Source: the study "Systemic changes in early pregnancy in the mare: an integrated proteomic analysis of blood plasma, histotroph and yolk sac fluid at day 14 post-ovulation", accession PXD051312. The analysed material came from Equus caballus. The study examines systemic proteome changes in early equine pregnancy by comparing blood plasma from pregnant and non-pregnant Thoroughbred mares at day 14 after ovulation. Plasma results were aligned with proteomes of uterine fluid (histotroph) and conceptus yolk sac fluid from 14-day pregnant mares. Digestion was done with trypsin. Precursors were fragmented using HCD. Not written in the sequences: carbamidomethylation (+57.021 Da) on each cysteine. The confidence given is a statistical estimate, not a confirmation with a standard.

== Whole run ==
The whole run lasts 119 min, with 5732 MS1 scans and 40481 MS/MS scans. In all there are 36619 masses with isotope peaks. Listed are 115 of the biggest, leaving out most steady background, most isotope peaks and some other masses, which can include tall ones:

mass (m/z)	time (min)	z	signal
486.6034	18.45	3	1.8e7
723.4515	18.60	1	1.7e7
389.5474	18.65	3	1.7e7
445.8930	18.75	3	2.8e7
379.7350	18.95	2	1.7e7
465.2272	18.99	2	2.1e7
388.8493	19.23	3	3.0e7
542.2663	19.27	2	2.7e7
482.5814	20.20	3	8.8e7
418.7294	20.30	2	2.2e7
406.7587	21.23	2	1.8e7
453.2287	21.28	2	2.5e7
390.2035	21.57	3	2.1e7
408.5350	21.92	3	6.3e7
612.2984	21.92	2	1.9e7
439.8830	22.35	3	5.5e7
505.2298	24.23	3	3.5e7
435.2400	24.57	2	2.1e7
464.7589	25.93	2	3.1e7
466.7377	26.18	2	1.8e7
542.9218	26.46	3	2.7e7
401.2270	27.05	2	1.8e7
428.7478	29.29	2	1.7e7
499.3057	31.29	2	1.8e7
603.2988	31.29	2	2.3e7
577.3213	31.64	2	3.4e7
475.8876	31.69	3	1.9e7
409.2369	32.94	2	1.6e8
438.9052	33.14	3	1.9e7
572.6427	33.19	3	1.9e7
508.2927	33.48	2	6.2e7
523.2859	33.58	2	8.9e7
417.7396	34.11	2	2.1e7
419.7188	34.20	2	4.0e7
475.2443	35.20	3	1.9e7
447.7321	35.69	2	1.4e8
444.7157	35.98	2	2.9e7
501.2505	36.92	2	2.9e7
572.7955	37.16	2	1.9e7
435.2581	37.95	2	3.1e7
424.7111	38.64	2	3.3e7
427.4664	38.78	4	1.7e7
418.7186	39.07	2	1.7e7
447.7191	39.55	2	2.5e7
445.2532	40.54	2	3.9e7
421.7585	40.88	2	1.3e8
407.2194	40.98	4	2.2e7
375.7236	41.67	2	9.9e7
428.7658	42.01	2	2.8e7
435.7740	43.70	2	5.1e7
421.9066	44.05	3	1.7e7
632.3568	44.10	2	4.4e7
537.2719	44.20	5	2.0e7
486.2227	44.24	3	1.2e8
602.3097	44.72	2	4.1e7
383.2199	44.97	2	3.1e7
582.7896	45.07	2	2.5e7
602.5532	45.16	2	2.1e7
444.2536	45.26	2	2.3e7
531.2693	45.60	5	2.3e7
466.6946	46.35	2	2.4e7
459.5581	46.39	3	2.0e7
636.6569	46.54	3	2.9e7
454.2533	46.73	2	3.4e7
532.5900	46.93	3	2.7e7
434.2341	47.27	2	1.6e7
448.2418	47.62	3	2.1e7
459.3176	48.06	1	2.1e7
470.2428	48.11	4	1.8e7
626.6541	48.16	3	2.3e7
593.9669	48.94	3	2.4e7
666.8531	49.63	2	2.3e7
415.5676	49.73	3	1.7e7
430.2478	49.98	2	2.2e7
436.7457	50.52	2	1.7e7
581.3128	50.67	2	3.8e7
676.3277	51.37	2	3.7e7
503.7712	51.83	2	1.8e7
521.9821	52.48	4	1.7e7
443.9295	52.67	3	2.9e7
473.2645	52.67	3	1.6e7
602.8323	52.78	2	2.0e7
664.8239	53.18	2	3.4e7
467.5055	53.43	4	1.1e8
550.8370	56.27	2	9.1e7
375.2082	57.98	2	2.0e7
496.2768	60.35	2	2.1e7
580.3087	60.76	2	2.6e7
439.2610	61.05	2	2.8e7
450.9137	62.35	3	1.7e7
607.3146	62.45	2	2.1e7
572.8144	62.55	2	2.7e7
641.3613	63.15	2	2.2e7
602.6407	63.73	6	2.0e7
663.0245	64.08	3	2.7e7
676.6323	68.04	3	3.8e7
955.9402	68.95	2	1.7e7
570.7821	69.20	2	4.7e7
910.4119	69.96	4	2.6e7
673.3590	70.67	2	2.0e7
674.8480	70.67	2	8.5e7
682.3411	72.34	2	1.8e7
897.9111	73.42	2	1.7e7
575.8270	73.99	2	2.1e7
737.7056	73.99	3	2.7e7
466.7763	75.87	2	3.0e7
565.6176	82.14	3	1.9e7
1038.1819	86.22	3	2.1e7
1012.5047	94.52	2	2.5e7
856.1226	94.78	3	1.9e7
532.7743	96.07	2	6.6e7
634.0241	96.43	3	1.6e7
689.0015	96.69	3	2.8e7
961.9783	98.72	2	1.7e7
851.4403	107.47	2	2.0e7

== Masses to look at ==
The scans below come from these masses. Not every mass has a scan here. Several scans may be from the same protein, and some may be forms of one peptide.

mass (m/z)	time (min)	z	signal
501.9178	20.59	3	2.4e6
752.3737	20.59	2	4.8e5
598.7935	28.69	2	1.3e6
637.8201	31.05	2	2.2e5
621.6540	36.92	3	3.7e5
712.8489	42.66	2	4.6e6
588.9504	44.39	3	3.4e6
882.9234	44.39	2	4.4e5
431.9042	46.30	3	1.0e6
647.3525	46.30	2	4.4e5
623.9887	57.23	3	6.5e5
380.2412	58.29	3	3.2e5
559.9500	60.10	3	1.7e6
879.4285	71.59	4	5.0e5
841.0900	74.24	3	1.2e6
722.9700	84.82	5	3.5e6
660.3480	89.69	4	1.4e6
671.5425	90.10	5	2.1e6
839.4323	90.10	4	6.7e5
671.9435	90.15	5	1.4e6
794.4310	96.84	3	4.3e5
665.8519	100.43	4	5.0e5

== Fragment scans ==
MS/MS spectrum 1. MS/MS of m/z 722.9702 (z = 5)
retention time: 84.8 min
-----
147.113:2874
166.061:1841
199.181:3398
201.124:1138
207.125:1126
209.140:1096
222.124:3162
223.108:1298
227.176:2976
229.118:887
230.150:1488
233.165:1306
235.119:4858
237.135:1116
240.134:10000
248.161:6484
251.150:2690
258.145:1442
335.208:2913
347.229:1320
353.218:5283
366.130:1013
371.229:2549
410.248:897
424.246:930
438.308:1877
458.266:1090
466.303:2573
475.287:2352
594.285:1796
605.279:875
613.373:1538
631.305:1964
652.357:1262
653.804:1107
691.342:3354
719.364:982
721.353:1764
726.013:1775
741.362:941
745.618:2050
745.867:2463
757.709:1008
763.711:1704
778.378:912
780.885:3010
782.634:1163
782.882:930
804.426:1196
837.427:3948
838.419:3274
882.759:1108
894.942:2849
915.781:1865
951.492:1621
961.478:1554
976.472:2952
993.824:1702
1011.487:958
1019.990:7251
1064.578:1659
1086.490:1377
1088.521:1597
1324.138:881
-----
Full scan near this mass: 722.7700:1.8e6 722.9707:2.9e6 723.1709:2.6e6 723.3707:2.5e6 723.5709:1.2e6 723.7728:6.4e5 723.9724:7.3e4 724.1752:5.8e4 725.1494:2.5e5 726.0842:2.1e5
Top hit: EKLIFPHVELDLHSYDLGIENRDATNDQVTK selected as M+1
ID confidence: very high
Protein: isocitrate dehydrogenase (NADP(+)) (IDH1, A0A9L0TM63)
Peak annotations: 147.113 y(1), 199.181 internal-LI-CO, 201.124 internal-VT, 207.125 internal-PH-CO, 209.140 internal-HV-CO, 227.176 internal-LI, 229.118 internal-VE, 230.150 a(2), 235.119 internal-PH, 237.135 internal-HV, 240.134 b(2)-H2O, 248.161 y(2), 251.150 internal-LH, 258.145 b(2), 347.229 y(3), 353.218 b(3)-H2O, 366.130 internal-SYD, 371.229 b(3), 424.246 b(7)-H2O^2, 458.266 y(4)-NH3, 466.303 b(4)-H2O, 475.287 y(4), 613.373 b(5)-H2O, 631.305 y(11)^2, 652.357 b(11)-H2O^2, 691.342 internal-PHVELD, 719.364 p-NH3^5, 726.013 y(19)^3, 763.711 y(20)^3, 780.885 y(14)^2, 837.427 y(15)^2, 882.759 y(23)^3, 894.942 y(16)^2, 915.781 y(24)^3, 961.478 y(25)^3, 976.472 y(17)^2, 993.824 y(26)^3, 1011.487 y(18)-NH3^2, 1019.990 y(18)^2, 1088.521 y(19)^2

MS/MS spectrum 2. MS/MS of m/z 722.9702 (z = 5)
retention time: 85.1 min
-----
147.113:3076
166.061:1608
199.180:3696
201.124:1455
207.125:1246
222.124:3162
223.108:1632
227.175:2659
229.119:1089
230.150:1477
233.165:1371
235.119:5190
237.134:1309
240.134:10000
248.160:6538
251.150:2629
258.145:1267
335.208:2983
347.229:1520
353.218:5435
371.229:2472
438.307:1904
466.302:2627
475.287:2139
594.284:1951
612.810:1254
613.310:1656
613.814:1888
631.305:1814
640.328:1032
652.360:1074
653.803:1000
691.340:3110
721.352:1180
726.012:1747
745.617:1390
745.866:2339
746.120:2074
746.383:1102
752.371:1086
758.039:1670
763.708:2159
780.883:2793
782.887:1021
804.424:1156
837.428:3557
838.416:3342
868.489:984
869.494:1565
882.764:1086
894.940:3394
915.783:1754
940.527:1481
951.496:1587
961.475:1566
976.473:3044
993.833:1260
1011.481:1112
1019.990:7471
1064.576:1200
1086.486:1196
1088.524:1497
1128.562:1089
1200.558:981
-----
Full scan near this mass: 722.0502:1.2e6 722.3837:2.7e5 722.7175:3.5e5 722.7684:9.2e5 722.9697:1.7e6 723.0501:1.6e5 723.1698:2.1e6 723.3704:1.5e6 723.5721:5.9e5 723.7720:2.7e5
Top hit: EKLIFPHVELDLHSYDLGIENRDATNDQVTK selected as M+1
ID confidence: very high
Protein: isocitrate dehydrogenase (NADP(+)) (IDH1, A0A9L0TM63)
Peak annotations: 147.113 y(1), 199.180 internal-LI-CO, 201.124 internal-VT, 207.125 internal-PH-CO, 227.175 internal-LI, 229.119 internal-VE, 230.150 a(2), 235.119 internal-PH, 237.134 internal-HV, 240.134 b(2)-H2O, 248.160 y(2), 251.150 internal-LH, 258.145 b(2), 347.229 y(3), 353.218 b(3)-H2O, 371.229 b(3), 466.302 b(4)-H2O, 475.287 y(4), 631.305 y(11)^2, 652.360 b(11)-H2O^2, 691.340 internal-PHVELD, 726.012 y(19)^3, 752.371 y(13)^2, 763.708 y(20)^3, 780.883 y(14)^2, 837.428 y(15)^2, 882.764 y(23)^3, 894.940 y(16)^2, 915.783 y(24)^3, 961.475 y(25)^3, 976.473 y(17)^2, 1011.481 y(18)-NH3^2, 1019.990 y(18)^2, 1088.524 y(19)^2

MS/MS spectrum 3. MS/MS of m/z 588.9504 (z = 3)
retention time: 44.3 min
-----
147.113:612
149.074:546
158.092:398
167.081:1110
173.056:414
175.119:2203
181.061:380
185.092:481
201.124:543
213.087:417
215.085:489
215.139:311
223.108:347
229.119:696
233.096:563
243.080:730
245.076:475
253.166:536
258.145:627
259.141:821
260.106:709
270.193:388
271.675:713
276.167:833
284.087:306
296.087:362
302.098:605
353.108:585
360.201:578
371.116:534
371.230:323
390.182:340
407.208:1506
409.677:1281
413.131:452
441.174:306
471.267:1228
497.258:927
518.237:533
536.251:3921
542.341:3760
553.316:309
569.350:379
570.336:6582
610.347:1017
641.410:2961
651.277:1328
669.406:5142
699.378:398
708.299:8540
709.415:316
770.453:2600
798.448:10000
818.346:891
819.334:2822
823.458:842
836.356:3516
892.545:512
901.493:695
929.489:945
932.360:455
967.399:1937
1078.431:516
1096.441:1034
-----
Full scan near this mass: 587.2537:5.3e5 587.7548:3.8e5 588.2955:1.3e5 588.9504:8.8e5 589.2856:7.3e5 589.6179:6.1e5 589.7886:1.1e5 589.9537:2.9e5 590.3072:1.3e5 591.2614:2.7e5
Top hit: IRGGSVVEMQGDEMTR
ID confidence: very high
Protein: isocitrate dehydrogenase (NADP(+)) (IDH1, A0A9L0TM63)
Peak annotations: 158.092 y(1)-NH3, 173.056 internal-GD, 175.119 y(1), 201.124 internal-VE-CO, 215.085 internal-MT-H2O, 229.119 internal-VE, 233.096 internal-MT, 245.076 internal-DE, 253.166 b(2)-NH3, 259.141 y(2)-NH3, 260.106 internal-MQ, 270.193 b(2), 276.167 y(2), 284.087 internal-GDE-H2O, 302.098 internal-GDE, 390.182 y(3)-NH3, 407.208 y(3), 409.677 y(7)-H2O^2, 471.267 b(5), 518.237 y(4)-H2O, 536.251 y(4), 542.341 a(6), 553.316 b(6)-NH3, 570.336 b(6), 641.410 a(7), 651.277 y(5), 669.406 b(7), 708.299 y(6), 770.453 a(8), 798.448 b(8), 818.346 y(7)-H2O, 819.334 y(7)-NH3, 836.356 y(7), 901.493 a(9), 929.489 b(9), 967.399 y(8), 1078.431 y(9)-H2O, 1096.441 y(9)

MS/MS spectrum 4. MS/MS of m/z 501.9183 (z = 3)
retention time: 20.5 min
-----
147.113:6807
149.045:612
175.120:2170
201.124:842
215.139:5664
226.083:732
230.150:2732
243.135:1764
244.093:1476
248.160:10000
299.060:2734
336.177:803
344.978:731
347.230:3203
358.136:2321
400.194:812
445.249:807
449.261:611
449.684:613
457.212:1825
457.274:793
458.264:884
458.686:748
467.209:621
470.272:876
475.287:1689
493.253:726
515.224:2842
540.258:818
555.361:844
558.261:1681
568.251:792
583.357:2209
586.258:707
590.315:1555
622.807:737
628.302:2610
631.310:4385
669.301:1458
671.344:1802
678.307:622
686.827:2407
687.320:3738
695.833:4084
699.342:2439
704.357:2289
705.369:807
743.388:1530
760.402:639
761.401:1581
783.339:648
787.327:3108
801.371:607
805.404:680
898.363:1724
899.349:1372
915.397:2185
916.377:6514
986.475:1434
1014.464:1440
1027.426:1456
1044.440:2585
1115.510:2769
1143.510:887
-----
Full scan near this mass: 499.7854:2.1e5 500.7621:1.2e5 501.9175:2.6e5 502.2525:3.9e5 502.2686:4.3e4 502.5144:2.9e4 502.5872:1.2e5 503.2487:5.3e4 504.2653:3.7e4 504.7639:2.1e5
Top hit: IENRDATNDQVTK
ID confidence: very high
Protein: isocitrate dehydrogenase (NADP(+)) (IDH1, A0A9L0TM63)
Peak annotations: 147.113 y(1), 201.124 internal-VT, 215.139 a(2), 226.083 internal-EN-H2O, 230.150 y(2)-H2O, 243.135 b(2), 244.093 internal-EN, 248.160 y(2), 347.230 y(3), 358.136 internal-NDQ, 400.194 internal-ENR, 457.212 internal-NRDA, 457.274 y(4)-H2O, 458.264 y(4)-NH3, 475.287 y(4), 515.224 internal-ENRD, 590.315 y(5), 628.302 b(5), 631.310 y(11)^2, 671.344 a(6), 686.827 y(12)-H2O^2, 695.833 y(12)^2, 699.342 b(6), 704.357 y(6), 805.404 y(7)

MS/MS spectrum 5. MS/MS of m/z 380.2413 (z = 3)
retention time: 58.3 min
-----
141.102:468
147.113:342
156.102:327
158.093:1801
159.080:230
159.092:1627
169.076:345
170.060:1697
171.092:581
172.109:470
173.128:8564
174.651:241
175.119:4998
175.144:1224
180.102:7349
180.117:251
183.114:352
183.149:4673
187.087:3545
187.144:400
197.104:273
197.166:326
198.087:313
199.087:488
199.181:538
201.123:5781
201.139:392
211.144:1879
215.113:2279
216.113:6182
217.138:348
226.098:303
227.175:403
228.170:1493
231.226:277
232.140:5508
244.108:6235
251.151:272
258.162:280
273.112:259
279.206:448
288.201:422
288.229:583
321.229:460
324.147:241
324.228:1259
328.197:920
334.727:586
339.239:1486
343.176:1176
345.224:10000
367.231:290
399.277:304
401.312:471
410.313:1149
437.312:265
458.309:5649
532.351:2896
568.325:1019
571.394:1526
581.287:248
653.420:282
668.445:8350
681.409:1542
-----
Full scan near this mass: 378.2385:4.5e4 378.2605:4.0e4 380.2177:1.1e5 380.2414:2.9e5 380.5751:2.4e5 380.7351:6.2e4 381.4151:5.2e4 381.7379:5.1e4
Top hit: GWVKPIIIGR
ID confidence: very high
Protein: isocitrate dehydrogenase (NADP(+)) (IDH1, A0A9L0TM63)
Peak annotations: 158.093 y(1)-NH3, 159.092 imm W, 175.119 y(1), 183.149 internal-PI-CO, 199.181 internal-II-CO, 211.144 internal-PI, 215.113 y(2)-NH3, 216.113 a(2), 226.098 b(2)-H2O, 227.175 internal-II, 228.170 internal-VK, 232.140 y(2), 244.108 b(2), 324.228 internal-PII, 328.197 y(3)-NH3, 334.727 y(6)^2, 339.239 internal-KPI, 343.176 b(3), 345.224 y(3), 437.312 internal-PIII, 458.309 y(4), 568.325 b(5), 571.394 y(5), 668.445 y(6), 681.409 b(6)

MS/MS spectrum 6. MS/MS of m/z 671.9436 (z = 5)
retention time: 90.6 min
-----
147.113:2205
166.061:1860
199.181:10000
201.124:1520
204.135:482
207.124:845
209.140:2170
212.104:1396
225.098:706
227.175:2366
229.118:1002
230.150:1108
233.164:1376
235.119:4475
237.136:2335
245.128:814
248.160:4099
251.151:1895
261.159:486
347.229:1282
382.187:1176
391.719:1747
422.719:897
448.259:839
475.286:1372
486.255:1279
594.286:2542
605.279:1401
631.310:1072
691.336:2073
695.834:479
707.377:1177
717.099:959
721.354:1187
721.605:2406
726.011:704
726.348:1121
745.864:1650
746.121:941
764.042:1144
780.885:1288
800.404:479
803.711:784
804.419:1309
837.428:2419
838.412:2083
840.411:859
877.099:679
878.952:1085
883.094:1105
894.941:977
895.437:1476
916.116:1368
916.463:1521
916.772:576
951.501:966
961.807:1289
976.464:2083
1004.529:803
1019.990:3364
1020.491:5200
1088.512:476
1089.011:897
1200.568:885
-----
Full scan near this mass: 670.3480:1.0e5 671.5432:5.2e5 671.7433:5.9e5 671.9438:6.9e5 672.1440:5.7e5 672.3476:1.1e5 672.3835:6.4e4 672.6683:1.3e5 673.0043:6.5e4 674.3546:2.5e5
Top hit: LIFPHVELDLHSYDLGIENRDATNDQVTK selected as M+3
ID confidence: high
Protein: isocitrate dehydrogenase (NADP(+)) (IDH1, A0A9L0TM63)
Peak annotations: 147.113 y(1), 199.181 a(2), 227.175 b(2), 230.150 y(2)-H2O, 248.160 y(2), 347.229 y(3), 382.187 internal-FPH, 475.286 y(4), 631.310 y(11)^2, 691.336 internal-PHVELD, 695.834 y(12)^2, 726.011 y(19)^3, 726.348 y(19)^3 isotope, 780.885 y(14)^2, 837.428 y(15)^2, 894.941 y(16)^2, 895.437 y(16)^2 isotope, 916.463 b(16)-H2O^2, 976.464 y(17)^2, 1019.990 y(18)^2, 1020.491 y(18)^2 isotope, 1088.512 y(19)^2, 1089.011 y(19)^2 isotope

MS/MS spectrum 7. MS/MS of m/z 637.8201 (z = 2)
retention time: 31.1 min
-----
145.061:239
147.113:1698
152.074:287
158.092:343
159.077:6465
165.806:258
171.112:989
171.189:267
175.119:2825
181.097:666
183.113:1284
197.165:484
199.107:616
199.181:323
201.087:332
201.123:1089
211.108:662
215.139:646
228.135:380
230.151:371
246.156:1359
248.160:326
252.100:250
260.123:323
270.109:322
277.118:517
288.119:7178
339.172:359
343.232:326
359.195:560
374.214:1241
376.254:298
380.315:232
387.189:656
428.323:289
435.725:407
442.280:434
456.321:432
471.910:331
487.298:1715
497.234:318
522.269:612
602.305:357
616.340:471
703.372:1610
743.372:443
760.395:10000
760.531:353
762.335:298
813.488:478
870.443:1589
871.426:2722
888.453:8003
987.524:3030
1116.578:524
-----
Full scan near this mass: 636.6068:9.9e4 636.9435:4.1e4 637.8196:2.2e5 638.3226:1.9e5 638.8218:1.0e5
Top hit: SAEVQGSELQAR
ID confidence: very high
Protein: Basal cell adhesion molecule (BCAM, A0A9L0SUV9)
Peak annotations: 145.061 internal-GS, 158.092 y(1)-NH3, 159.077 b(2), 175.119 y(1), 201.087 internal-AE, 228.135 internal-VQ, 246.156 y(2), 260.123 a(3), 270.109 b(3)-H2O, 288.119 b(3), 359.195 a(4), 374.214 y(3), 387.189 b(4), 435.725 y(8)-H2O^2, 487.298 y(4), 497.234 b(5)-H2O, 616.340 y(5), 703.372 y(6), 743.372 y(7)-NH3, 760.395 y(7), 870.443 y(8)-H2O, 871.426 y(8)-NH3, 888.453 y(8), 987.524 y(9)

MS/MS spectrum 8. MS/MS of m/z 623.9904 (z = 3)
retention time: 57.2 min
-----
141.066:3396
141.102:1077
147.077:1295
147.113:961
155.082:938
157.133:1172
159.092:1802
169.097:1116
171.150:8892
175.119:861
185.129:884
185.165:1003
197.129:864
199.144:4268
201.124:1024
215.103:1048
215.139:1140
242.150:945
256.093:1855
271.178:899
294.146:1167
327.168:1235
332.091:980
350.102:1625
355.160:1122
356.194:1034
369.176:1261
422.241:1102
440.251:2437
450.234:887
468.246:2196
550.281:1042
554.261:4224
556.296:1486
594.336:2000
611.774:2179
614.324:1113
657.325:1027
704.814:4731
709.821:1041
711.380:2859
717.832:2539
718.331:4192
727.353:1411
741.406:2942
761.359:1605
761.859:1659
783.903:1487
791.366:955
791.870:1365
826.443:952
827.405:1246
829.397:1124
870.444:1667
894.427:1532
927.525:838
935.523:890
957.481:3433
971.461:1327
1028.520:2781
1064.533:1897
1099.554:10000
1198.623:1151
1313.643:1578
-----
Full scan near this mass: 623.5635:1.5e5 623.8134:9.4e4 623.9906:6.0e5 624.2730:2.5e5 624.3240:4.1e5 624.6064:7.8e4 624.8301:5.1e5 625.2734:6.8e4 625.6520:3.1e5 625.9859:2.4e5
Top hit: no reliable match

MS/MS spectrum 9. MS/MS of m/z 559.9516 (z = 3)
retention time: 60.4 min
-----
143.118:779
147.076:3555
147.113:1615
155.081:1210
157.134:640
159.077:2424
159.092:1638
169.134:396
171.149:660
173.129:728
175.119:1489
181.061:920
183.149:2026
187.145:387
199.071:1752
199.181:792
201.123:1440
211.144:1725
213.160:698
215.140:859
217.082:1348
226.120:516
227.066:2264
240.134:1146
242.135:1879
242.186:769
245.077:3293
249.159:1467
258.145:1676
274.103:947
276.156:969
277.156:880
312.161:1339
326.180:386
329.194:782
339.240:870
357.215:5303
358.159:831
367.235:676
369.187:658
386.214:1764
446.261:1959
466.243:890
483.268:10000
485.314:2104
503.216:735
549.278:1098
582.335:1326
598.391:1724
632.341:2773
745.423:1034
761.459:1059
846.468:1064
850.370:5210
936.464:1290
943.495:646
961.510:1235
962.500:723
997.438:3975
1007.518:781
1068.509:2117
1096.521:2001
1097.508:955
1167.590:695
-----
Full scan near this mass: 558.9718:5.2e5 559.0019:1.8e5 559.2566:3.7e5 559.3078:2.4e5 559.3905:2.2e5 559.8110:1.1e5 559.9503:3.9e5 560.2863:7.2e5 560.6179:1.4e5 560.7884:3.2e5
Top hit: DQYRATDFVVPGPGR
ID confidence: very high
Protein: isocitrate dehydrogenase (NADP(+)) (IDH1, A0A9L0TM63)
Peak annotations: 175.119 y(1), 227.066 b(2)-NH3, 242.135 y(5)^2, 329.194 y(3), 369.187 y(4)-NH3, 386.214 y(4), 466.243 y(5)-NH3, 483.268 y(5), 582.335 y(6), 850.370 b(7), 943.495 y(9), 997.438 b(8)

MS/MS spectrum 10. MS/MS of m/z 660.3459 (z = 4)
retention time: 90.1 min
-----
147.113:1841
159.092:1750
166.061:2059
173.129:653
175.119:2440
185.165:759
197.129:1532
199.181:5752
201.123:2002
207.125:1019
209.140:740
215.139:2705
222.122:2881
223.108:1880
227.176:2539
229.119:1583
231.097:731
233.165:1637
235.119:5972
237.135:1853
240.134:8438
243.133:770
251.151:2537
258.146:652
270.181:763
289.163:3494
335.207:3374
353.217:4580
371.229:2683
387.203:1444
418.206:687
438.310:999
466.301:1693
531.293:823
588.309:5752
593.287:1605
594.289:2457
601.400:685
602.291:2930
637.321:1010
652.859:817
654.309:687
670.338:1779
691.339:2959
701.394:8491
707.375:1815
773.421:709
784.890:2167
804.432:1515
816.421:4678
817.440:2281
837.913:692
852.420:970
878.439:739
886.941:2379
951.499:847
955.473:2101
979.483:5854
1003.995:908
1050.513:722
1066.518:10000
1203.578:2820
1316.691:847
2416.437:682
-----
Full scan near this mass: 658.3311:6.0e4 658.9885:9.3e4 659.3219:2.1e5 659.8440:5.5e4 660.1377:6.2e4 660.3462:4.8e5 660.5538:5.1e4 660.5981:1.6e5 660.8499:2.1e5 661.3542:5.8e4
Top hit: EKLIFPHVELDLHSYDLGIENR selected as M+1
ID confidence: very high
Protein: isocitrate dehydrogenase (NADP(+)) (IDH1, A0A9L0TM63)
Peak annotations: 175.119 y(1), 199.181 internal-LI-CO, 201.123 internal-VE-CO, 207.125 internal-PH-CO, 209.140 internal-HV-CO, 215.139 internal-EL-CO, 227.176 internal-LI, 229.119 internal-VE, 235.119 internal-PH, 237.135 internal-HV, 240.134 b(2)-H2O, 243.133 internal-EL, 251.151 internal-LH, 258.146 b(2), 289.163 y(2), 353.217 b(3)-H2O, 371.229 b(3), 418.206 y(3), 466.301 b(4)-H2O, 531.293 y(4), 588.309 y(5), 593.287 y(10)-H2O^2, 602.291 y(10)^2, 637.321 y(16)^3, 691.339 internal-PHVELD, 701.394 y(6), 816.421 y(7), 878.439 y(15)-NH3^2, 886.941 y(15)^2, 955.473 y(16)^2, 979.483 y(8), 1003.995 y(17)^2, 1066.518 y(9), 1203.578 y(10)

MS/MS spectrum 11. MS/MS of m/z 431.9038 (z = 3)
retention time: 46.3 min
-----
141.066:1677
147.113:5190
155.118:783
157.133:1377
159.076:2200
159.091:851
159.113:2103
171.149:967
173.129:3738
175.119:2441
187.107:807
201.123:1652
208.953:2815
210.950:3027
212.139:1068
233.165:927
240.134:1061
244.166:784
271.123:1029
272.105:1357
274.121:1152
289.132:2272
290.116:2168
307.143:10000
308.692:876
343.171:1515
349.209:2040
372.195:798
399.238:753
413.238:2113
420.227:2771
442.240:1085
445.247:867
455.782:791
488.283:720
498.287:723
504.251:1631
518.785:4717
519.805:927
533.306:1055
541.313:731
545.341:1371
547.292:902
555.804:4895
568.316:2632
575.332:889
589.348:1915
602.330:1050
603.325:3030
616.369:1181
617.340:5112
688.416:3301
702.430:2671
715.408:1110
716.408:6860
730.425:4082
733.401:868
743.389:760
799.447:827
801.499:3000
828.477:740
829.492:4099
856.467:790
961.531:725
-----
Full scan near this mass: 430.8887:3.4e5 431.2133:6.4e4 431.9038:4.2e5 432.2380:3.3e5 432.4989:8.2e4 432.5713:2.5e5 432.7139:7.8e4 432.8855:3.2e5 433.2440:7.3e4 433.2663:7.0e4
Top hit: GTVFREAIICK
ID confidence: very high
Protein: isocitrate dehydrogenase (NADP(+)) (IDH1, A0A9L0TM63)
Peak annotations: 141.066 b(2)-H2O, 147.113 y(1), 159.076 b(2), 240.134 b(3)-H2O, 289.132 y(2)-H2O, 290.116 y(2)-NH3, 307.143 y(2), 372.195 b(7)-H2O^2, 420.227 y(3), 445.247 y(7)^2, 518.785 y(8)^2, 533.306 y(4), 568.316 y(9)^2, 733.401 y(6), 743.389 b(7)-H2O, 856.467 b(8)-H2O

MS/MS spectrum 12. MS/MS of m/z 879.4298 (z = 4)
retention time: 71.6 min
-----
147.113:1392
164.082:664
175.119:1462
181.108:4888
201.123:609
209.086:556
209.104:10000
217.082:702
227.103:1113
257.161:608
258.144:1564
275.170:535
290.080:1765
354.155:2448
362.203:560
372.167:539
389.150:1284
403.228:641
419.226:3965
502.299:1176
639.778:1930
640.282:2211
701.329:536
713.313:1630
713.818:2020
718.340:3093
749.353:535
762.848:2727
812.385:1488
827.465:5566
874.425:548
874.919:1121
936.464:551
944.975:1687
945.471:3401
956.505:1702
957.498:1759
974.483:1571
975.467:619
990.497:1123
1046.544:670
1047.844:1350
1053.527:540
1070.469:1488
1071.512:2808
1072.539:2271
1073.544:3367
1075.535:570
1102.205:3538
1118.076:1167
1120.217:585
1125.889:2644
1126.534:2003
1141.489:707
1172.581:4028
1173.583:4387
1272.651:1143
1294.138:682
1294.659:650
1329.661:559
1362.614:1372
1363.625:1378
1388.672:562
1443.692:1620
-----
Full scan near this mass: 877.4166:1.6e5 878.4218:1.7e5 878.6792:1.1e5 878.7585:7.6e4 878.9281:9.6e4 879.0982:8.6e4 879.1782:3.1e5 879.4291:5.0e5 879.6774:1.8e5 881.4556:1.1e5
Top hit: HAYGDQYRATDFVVPGPGRVEITYTPSDGSQK selected as M+3
ID confidence: high
Protein: isocitrate dehydrogenase (NADP(+)) (IDH1, A0A9L0TM63)
Peak annotations: 147.113 y(1), 181.108 a(2), 209.104 b(2), 257.161 y(2)-H2O, 258.144 y(2)-NH3, 275.170 y(2), 354.155 b(3)-H2O, 362.203 y(3), 372.167 b(3), 419.226 y(4), 639.778 b(11)^2, 640.282 b(11)^2 isotope, 713.313 b(12)^2, 713.818 b(12)^2 isotope, 718.340 y(7), 762.848 b(13)^2, 812.385 b(14)^2, 874.425 p-NH3^4, 936.464 y(18)-NH3^2, 944.975 y(18)^2, 945.471 y(18)^2 isotope, 1388.672 b(25)-H2O^2

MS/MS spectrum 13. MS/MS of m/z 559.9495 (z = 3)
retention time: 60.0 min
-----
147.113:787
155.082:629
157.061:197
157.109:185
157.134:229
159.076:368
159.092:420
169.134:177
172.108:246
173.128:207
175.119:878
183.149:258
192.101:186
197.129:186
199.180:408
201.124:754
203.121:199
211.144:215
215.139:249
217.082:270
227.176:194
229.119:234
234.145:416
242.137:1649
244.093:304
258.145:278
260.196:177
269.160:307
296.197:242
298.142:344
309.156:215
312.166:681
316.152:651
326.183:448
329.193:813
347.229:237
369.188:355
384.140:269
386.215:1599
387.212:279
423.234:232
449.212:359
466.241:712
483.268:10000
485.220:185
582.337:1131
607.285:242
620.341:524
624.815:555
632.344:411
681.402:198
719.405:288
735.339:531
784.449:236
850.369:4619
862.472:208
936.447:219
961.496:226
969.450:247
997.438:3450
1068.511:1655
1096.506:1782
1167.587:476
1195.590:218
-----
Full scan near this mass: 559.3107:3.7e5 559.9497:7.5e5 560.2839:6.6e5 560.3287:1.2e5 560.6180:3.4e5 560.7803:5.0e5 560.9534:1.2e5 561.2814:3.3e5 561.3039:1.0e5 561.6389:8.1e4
The same precursor as scan 9 and at about the same time. The peaks in common include scan 9's b(7), b(8), y(1), y(3), y(4), y(5), y(5)^2 and y(6).
Top hit: DQYRATDFVVPGPGR
ID confidence: very high
Protein: isocitrate dehydrogenase (NADP(+)) (IDH1, A0A9L0TM63)
Peak annotations: 155.082 internal-PG, 157.109 y(1)-H2O, 169.134 internal-VP-CO, 175.119 y(1), 197.129 internal-VP, 217.082 internal-TD, 242.137 y(5)^2, 244.093 b(2), 296.197 internal-VVP, 309.156 internal-PGPG, 312.166 y(3)-NH3, 329.193 y(3), 369.188 y(4)-NH3, 386.215 y(4), 466.241 y(5)-NH3, 483.268 y(5), 582.337 y(6), 681.402 y(7), 735.339 b(6), 850.369 b(7), 997.438 b(8), 1068.511 a(9), 1096.506 b(9)

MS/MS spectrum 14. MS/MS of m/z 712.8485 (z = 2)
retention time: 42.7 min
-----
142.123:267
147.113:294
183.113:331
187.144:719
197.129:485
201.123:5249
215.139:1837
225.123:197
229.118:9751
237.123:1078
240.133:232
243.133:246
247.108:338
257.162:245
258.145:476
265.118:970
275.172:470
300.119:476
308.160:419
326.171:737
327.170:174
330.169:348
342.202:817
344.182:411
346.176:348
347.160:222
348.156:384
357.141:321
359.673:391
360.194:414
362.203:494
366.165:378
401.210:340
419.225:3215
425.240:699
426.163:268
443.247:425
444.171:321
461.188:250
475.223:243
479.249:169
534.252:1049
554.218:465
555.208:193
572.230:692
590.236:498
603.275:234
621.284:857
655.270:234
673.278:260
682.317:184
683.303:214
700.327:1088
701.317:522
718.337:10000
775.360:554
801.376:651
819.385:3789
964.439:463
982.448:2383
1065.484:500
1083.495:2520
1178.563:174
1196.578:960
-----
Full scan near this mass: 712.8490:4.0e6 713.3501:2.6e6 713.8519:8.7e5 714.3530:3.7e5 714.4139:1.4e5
Top hit: VEITYTPSDGSQK
ID confidence: very high
Protein: isocitrate dehydrogenase (NADP(+)) (IDH1, A0A9L0TM63)
Peak annotations: 147.113 y(1), 187.144 internal-IT-CO, 197.129 internal-IT-H2O, 201.123 a(2), 215.139 internal-IT, 225.123 internal-EI-H2O, 229.118 b(2), 237.123 internal-TY-CO, 243.133 internal-EI, 247.108 internal-TY-H2O, 257.162 y(2)-H2O, 258.145 y(2)-NH3, 265.118 internal-TY, 275.172 y(2), 300.119 internal-PSD, 326.171 internal-EIT-H2O, 342.202 b(3), 344.182 internal-EIT, 348.156 internal-TYT-H2O, 357.141 internal-PSDG, 359.673 y(7)^2, 362.203 y(3), 366.165 internal-TYT, 401.210 y(4)-H2O, 419.225 y(4), 425.240 b(4)-H2O, 443.247 b(4), 444.171 internal-PSDGS, 479.249 internal-ITYT, 534.252 y(5), 572.230 internal-PSDGSQ, 603.275 y(6)-H2O, 621.284 y(6), 700.327 y(7)-H2O, 701.317 y(7)-NH3, 718.337 y(7), 801.376 y(8)-H2O, 819.385 y(8), 964.439 y(9)-H2O, 982.448 y(9), 1065.484 y(10)-H2O, 1083.495 y(10), 1178.563 y(11)-H2O, 1196.578 y(11)

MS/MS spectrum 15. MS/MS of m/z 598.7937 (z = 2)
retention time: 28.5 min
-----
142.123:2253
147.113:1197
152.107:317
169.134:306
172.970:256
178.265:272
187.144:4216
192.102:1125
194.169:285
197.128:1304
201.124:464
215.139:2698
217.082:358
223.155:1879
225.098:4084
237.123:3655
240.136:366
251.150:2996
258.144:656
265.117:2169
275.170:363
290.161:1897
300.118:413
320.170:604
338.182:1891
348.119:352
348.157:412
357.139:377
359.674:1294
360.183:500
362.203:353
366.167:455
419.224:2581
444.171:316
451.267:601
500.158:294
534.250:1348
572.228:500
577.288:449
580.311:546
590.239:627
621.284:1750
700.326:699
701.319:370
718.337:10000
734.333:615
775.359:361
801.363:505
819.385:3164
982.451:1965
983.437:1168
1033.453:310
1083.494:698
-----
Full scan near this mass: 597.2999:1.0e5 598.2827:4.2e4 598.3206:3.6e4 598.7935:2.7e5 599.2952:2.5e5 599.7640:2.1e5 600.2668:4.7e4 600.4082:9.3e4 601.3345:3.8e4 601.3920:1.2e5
Relative to scan 14, the neutral mass is about 228.11 Da lighter. The peaks in common include scan 14's y(4), y(5), y(6), y(7), y(7)^2, y(8), y(9) and y(10). Shifted by that mass: scan 14's b(4) to 215.139 (b(2) here).
Top hit: ITYTPSDGSQK
ID confidence: very high
Protein: isocitrate dehydrogenase (NADP(+)) (IDH1, A0A9L0TM63)
Peak annotations: 147.113 y(1), 187.144 a(2), 197.128 b(2)-H2O, 215.139 b(2), 237.123 internal-TY-CO, 258.144 y(2)-NH3, 265.117 internal-TY, 275.170 y(2), 300.118 internal-PSD, 348.157 internal-TYT-H2O, 357.139 internal-PSDG, 359.674 y(7)^2, 362.203 y(3), 366.167 internal-TYT, 419.224 y(4), 444.171 internal-PSDGS, 534.250 y(5), 572.228 internal-PSDGSQ, 621.284 y(6), 700.326 y(7)-H2O, 718.337 y(7), 819.385 y(8), 982.451 y(9), 1033.453 b(10)-NH3, 1083.494 y(10)

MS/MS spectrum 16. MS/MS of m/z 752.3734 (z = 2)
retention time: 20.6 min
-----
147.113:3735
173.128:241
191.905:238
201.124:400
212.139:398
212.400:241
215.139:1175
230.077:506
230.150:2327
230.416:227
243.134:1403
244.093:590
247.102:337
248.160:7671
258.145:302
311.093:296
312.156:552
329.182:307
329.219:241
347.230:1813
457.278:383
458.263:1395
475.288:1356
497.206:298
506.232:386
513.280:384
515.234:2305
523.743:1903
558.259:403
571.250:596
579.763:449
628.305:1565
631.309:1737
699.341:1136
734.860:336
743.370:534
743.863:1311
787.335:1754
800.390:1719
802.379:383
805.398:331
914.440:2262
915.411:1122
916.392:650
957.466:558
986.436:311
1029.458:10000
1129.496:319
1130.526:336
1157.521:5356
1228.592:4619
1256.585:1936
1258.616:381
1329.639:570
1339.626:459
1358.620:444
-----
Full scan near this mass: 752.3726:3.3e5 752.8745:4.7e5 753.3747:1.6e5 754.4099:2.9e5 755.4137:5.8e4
The same neutral mass as scan 4, in a different charge state and at about the same time. The peaks in common include scan 4's b(5), b(6), y(1), y(2), y(3), y(4), y(7) and y(11)^2.
Top hit: IENRDATNDQVTK
ID confidence: very high
Protein: isocitrate dehydrogenase (NADP(+)) (IDH1, A0A9L0TM63)
Peak annotations: 147.113 y(1), 173.128 internal-VT-CO, 201.124 internal-VT, 215.139 a(2), 230.077 internal-ND, 230.150 y(2)-H2O, 243.134 b(2), 244.093 internal-EN, 248.160 y(2), 329.182 a(3), 329.219 y(3)-H2O, 347.230 y(3), 457.278 y(4)-H2O, 458.263 y(4)-NH3, 475.288 y(4), 506.232 b(9)-H2O^2, 513.280 b(4), 515.234 b(9)^2, 628.305 b(5), 631.309 y(11)^2, 699.341 b(6), 743.370 p-H2O^2, 743.863 p-NH3^2, 800.390 b(7), 805.398 y(7), 914.440 b(8), 1029.458 b(9), 1157.521 b(10), 1228.592 a(11), 1256.585 b(11), 1339.626 b(12)-H2O

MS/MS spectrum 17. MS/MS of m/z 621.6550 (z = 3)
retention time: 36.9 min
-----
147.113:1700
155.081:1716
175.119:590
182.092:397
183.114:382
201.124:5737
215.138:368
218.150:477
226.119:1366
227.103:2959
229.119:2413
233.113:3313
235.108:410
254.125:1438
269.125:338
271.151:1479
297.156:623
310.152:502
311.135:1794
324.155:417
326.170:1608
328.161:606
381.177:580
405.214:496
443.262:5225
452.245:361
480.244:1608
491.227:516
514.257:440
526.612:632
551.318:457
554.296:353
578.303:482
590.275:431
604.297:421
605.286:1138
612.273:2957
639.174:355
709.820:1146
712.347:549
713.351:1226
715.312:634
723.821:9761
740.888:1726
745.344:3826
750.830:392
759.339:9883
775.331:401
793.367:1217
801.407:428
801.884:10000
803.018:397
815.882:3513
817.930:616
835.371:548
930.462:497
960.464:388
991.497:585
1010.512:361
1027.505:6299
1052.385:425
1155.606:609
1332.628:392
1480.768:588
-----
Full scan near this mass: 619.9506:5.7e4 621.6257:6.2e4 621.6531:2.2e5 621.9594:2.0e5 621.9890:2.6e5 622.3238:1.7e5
Top hit: VEGPPEVKPEETQPQAK
ID confidence: very high
Protein: Basal cell adhesion molecule (BCAM, A0A9L0SUV9)
Peak annotations: 147.113 y(1), 201.124 a(2), 218.150 y(2), 229.119 b(2), 297.156 internal-PQA, 324.155 internal-PPE, 326.170 internal-PEV, 381.177 internal-EGPP, 443.262 y(4), 480.244 b(5), 514.257 y(9)^2, 526.612 y(14)^3, 551.318 internal-PPEVK, 554.296 y(5)-NH3, 578.303 y(10)^2, 740.888 y(13)^2, 801.407 y(7), 817.930 y(15)^2, 930.462 y(8), 1027.505 y(9), 1155.606 y(10), 1480.768 y(13)

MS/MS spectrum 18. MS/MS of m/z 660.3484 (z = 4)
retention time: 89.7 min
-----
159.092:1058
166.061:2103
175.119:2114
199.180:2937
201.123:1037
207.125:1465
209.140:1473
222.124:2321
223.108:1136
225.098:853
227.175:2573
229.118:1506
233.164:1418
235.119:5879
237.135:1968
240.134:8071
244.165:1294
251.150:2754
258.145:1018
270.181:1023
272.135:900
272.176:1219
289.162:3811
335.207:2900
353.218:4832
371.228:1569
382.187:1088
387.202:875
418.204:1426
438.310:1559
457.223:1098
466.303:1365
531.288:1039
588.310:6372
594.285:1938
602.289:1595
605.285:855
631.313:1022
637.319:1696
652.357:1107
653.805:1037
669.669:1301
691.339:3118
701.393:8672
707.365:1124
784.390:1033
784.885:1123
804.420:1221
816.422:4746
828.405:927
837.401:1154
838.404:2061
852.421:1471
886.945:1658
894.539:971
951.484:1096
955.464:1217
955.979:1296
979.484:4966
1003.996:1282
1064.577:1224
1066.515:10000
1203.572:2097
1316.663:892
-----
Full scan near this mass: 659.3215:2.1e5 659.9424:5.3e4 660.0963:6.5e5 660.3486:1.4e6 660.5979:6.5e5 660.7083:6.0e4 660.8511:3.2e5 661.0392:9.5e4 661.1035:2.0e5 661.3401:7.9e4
Top hit: EKLIFPHVELDLHSYDLGIENR selected as M+1
ID confidence: very high
Protein: isocitrate dehydrogenase (NADP(+)) (IDH1, A0A9L0TM63)
Peak annotations: 175.119 y(1), 199.180 internal-LI-CO, 201.123 internal-VE-CO, 207.125 internal-PH-CO, 209.140 internal-HV-CO, 225.098 internal-HS, 227.175 internal-LI, 229.118 internal-VE, 235.119 internal-PH, 237.135 internal-HV, 240.134 b(2)-H2O, 251.150 internal-LH, 258.145 b(2), 272.135 y(2)-NH3, 289.162 y(2), 353.218 b(3)-H2O, 371.228 b(3), 382.187 internal-FPH, 418.204 y(3), 466.303 b(4)-H2O, 531.288 y(4), 588.310 y(5), 602.289 y(10)^2, 637.319 y(16)^3, 652.357 b(11)-H2O^2, 669.669 y(17)^3, 691.339 internal-PHVELD, 701.393 y(6), 816.422 y(7), 828.405 y(14)-H2O^2, 837.401 y(14)^2, 886.945 y(15)^2, 955.464 y(16)^2, 979.484 y(8), 1003.996 y(17)^2, 1066.515 y(9), 1203.572 y(10), 1316.663 y(11)

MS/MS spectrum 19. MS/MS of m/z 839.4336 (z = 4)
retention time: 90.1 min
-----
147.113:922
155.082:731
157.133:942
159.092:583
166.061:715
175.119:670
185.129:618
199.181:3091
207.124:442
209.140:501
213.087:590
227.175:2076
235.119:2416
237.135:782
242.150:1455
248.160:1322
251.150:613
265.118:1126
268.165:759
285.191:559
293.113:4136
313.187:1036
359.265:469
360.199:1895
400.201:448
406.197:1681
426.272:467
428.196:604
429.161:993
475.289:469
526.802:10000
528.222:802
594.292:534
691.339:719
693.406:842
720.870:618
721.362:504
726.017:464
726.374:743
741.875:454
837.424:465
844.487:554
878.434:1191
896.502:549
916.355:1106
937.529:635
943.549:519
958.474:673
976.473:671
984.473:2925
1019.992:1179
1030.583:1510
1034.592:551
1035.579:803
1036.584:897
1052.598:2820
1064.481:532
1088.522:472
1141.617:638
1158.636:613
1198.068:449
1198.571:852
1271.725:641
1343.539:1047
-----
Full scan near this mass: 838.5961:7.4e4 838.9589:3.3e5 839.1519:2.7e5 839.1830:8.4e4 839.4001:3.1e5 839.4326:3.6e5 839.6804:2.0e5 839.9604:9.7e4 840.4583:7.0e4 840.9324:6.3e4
Top hit: LIFPHVELDLHSYDLGIENRDATNDQVTK selected as M+2
ID confidence: high
Protein: isocitrate dehydrogenase (NADP(+)) (IDH1, A0A9L0TM63)
Peak annotations: 147.113 y(1), 199.181 a(2), 227.175 b(2), 248.160 y(2), 475.289 y(4), 726.017 y(19)^3, 837.424 y(15)^2, 976.473 y(17)^2, 1019.992 y(18)^2, 1088.522 y(19)^2

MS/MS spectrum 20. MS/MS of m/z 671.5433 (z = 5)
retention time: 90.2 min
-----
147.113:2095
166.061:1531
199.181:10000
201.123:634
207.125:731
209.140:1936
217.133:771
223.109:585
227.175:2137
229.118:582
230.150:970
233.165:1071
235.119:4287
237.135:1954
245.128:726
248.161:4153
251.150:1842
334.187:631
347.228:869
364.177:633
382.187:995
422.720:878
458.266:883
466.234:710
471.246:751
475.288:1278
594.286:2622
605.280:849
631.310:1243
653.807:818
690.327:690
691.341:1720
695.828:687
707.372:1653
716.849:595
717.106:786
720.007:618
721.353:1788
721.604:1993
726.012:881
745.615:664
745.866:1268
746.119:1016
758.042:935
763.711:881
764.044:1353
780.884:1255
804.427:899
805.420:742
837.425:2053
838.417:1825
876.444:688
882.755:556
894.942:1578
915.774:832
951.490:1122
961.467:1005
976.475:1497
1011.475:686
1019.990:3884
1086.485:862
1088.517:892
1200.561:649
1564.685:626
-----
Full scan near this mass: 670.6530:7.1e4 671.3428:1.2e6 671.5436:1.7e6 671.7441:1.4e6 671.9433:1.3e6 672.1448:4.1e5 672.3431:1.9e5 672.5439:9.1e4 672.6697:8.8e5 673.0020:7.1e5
Top hit: LIFPHVELDLHSYDLGIENRDATNDQVTK selected as M+1
ID confidence: very high
Protein: isocitrate dehydrogenase (NADP(+)) (IDH1, A0A9L0TM63)
Peak annotations: 147.113 y(1), 199.181 a(2), 201.123 internal-VT, 207.125 internal-PH-CO, 209.140 internal-HV-CO, 217.133 internal-FP-CO, 227.175 b(2), 229.118 internal-VE, 230.150 y(2)-H2O, 235.119 internal-PH, 237.135 internal-HV, 245.128 internal-FP, 248.161 y(2), 251.150 internal-LH, 334.187 internal-PHV, 347.228 y(3), 382.187 internal-FPH, 458.266 y(4)-NH3, 471.246 internal-ELDL, 475.288 y(4), 631.310 y(11)^2, 691.341 internal-PHVELD, 695.828 y(12)^2, 726.012 y(19)^3, 763.711 y(20)^3, 764.044 y(20)^3 isotope, 780.884 y(14)^2, 837.425 y(15)^2, 876.444 y(8), 882.755 y(23)^3, 894.942 y(16)^2, 915.774 y(24)^3, 961.467 y(25)^3, 976.475 y(17)^2, 1011.475 y(18)-NH3^2, 1019.990 y(18)^2, 1088.517 y(19)^2

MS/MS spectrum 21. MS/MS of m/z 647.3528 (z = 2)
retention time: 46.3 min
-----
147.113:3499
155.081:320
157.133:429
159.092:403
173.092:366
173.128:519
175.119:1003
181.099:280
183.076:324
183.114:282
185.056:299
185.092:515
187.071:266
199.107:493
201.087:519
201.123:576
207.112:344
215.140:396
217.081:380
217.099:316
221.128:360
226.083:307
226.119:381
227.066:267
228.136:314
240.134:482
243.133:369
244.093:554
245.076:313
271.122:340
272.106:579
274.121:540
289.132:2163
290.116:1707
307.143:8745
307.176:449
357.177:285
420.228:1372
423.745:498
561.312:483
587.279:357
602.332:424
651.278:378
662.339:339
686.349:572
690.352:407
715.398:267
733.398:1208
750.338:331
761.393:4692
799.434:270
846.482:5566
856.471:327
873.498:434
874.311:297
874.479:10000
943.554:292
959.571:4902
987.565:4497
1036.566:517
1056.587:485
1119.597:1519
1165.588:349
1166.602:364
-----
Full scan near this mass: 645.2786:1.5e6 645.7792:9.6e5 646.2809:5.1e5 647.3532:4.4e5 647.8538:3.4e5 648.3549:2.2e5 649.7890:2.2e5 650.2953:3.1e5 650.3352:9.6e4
Same neutral mass as scan 11, at another charge and at about the same time. Recurring here: scan 11's y(1), y(2), y(3) and y(6).
Top hit: GTVFREAIICK
ID confidence: very high
Protein: isocitrate dehydrogenase (NADP(+)) (IDH1, A0A9L0TM63)
Peak annotations: 147.113 y(1), 173.092 internal-EA-CO, 173.128 internal-TV-CO, 183.076 internal-EA-H2O, 183.114 internal-TV-H2O, 201.087 internal-EA, 201.123 internal-TV, 240.134 b(3)-H2O, 274.121 internal-IC, 289.132 y(2)-H2O, 290.116 y(2)-NH3, 307.143 y(2), 420.228 y(3), 561.312 b(5), 690.352 b(6), 733.398 y(6), 761.393 b(7), 846.482 a(8), 856.471 b(8)-H2O, 874.479 b(8), 959.571 a(9), 987.565 b(9), 1036.566 y(8)

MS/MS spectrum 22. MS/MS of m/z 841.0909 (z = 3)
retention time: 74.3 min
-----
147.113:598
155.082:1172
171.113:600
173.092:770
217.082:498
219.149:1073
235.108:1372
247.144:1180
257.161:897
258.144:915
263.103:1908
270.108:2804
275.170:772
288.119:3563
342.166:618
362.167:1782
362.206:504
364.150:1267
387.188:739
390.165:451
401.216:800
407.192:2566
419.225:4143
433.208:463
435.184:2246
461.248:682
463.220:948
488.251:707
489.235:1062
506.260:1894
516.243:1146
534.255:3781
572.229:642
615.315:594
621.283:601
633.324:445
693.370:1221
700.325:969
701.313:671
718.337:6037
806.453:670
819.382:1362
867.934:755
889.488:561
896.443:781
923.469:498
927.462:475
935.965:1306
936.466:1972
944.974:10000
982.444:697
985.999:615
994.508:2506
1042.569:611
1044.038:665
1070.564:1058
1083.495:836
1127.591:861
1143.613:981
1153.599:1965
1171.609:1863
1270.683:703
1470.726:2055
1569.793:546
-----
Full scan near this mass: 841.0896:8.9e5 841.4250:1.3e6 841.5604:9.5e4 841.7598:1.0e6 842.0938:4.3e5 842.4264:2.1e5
Compared with scan 14, the neutral mass is about 1096.57 Da heavier. The peaks in common include scan 14's y(2), y(3), y(4), y(6), y(7), y(8), y(9) and y(10).
Top hit: ATDFVVPGPGRVEITYTPSDGSQK
ID confidence: very high
Protein: isocitrate dehydrogenase (NADP(+)) (IDH1, A0A9L0TM63)
Peak annotations: 147.113 y(1), 155.082 b(2)-H2O, 173.092 b(2), 217.082 internal-TD, 219.149 internal-FV-CO, 235.108 internal-DF-CO, 247.144 internal-FV, 257.161 y(2)-H2O, 258.144 y(2)-NH3, 263.103 internal-DF, 270.108 b(3)-H2O, 275.170 y(2), 288.119 b(3), 362.206 y(3), 364.150 internal-TDF, 401.216 y(4)-H2O, 407.192 a(4), 419.225 y(4), 435.184 b(4), 463.220 internal-TDFV, 506.260 a(5), 516.243 b(5)-H2O, 534.255 b(5), 572.229 internal-PSDGSQ, 615.315 b(6)-H2O, 621.283 y(6), 633.324 b(6), 700.325 y(7)-H2O, 701.313 y(7)-NH3, 718.337 y(7), 819.382 y(8), 867.934 y(16)^2, 896.443 y(17)^2, 923.469 b(10)-H2O, 935.965 y(18)-H2O^2, 936.466 y(18)-NH3^2, 944.974 y(18)^2, 982.444 y(9), 985.999 b(19)-NH3^2, 994.508 b(19)^2, 1044.038 y(20)^2, 1083.495 y(10)

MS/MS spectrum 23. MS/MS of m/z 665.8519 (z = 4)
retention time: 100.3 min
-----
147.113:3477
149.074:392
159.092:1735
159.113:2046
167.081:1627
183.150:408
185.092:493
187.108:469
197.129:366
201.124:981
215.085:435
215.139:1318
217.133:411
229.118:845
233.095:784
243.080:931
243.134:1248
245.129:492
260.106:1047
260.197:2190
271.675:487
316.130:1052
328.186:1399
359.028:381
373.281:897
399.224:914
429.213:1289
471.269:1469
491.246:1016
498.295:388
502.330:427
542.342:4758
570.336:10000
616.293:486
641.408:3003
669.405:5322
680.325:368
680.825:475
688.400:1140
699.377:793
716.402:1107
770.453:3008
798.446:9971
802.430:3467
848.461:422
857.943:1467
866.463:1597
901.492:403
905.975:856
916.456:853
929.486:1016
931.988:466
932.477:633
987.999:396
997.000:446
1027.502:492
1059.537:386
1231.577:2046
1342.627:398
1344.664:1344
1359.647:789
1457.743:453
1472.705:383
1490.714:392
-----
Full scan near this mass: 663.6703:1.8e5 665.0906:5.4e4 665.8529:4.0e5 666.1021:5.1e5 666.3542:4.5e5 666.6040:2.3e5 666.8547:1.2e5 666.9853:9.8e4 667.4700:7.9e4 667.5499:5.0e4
Relative to scan 3, the neutral mass is about 895.55 Da heavier. Shared peaks include scan 3's b(5), b(6), b(7), b(8) and b(9).
Top hit: IRGGSVVEMQGDEMTRIIWELIK
ID confidence: very high
Protein: isocitrate dehydrogenase (NADP(+)) (IDH1, A0A9L0TM63)
Peak annotations: 147.113 y(1), 159.092 imm W, 159.113 internal-SV-CO, 187.108 internal-SV, 201.124 internal-VE-CO, 215.085 internal-MT-H2O, 215.139 internal-EL-CO, 229.118 internal-VE, 233.095 internal-MT, 243.134 internal-EL, 260.106 internal-MQ, 260.197 y(2), 316.130 internal-WE, 328.186 internal-VVE, 373.281 y(3), 429.213 internal-IWE, 471.269 b(5), 502.330 y(4), 542.342 a(6), 570.336 b(6), 641.408 a(7), 669.405 b(7), 688.400 y(5), 716.402 y(11)^2, 770.453 a(8), 798.446 b(8), 802.430 y(13)^2, 857.943 y(14)-NH3^2, 866.463 y(14)^2, 901.492 a(9), 929.486 b(9), 931.988 y(15)^2, 987.999 y(16)-NH3^2

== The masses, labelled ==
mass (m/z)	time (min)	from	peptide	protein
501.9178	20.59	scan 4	IENRDATNDQVTK	IDH1
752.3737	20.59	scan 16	IENRDATNDQVTK	IDH1
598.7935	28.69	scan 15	ITYTPSDGSQK	IDH1
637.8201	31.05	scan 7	SAEVQGSELQAR	BCAM
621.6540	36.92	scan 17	VEGPPEVKPEETQPQAK	BCAM
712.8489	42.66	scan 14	VEITYTPSDGSQK	IDH1
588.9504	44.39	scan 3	IRGGSVVEMQGDEMTR	IDH1
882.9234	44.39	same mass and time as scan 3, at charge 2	IRGGSVVEMQGDEMTR	IDH1
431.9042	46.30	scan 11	GTVFREAIICK	IDH1
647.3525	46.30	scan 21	GTVFREAIICK	IDH1
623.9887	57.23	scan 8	not assigned	-
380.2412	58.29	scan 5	GWVKPIIIGR	IDH1
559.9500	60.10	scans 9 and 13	DQYRATDFVVPGPGR	IDH1
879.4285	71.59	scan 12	HAYGDQYRATDFVVPGPGRVEITYTPSDGSQK selected as M+3	IDH1
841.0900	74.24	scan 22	ATDFVVPGPGRVEITYTPSDGSQK	IDH1
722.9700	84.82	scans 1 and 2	EKLIFPHVELDLHSYDLGIENRDATNDQVTK selected as M+1	IDH1
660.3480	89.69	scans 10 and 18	EKLIFPHVELDLHSYDLGIENR selected as M+1	IDH1
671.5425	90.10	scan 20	LIFPHVELDLHSYDLGIENRDATNDQVTK selected as M+1	IDH1
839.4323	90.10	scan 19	LIFPHVELDLHSYDLGIENRDATNDQVTK selected as M+2	IDH1
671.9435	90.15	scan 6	LIFPHVELDLHSYDLGIENRDATNDQVTK selected as M+3	IDH1
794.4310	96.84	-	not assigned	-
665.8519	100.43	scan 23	IRGGSVVEMQGDEMTRIIWELIK	IDH1

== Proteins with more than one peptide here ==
- Scans 1, 2, 3, 4, 5, 6, 9, 10, 11, 12, 13, 14, 15, 16, 18, 19, 20, 21, 22 and 23: 13 peptides of isocitrate dehydrogenase (NADP(+)) (IDH1, A0A9L0TM63). These scans cover residues 232-285, 332-342 and 350-391 of its 641 residues.
- Scans 7 and 17: 2 peptides of Basal cell adhesion molecule (BCAM, A0A9L0SUV9). These scans cover residues 99-110 and 463-479 of its 647 residues.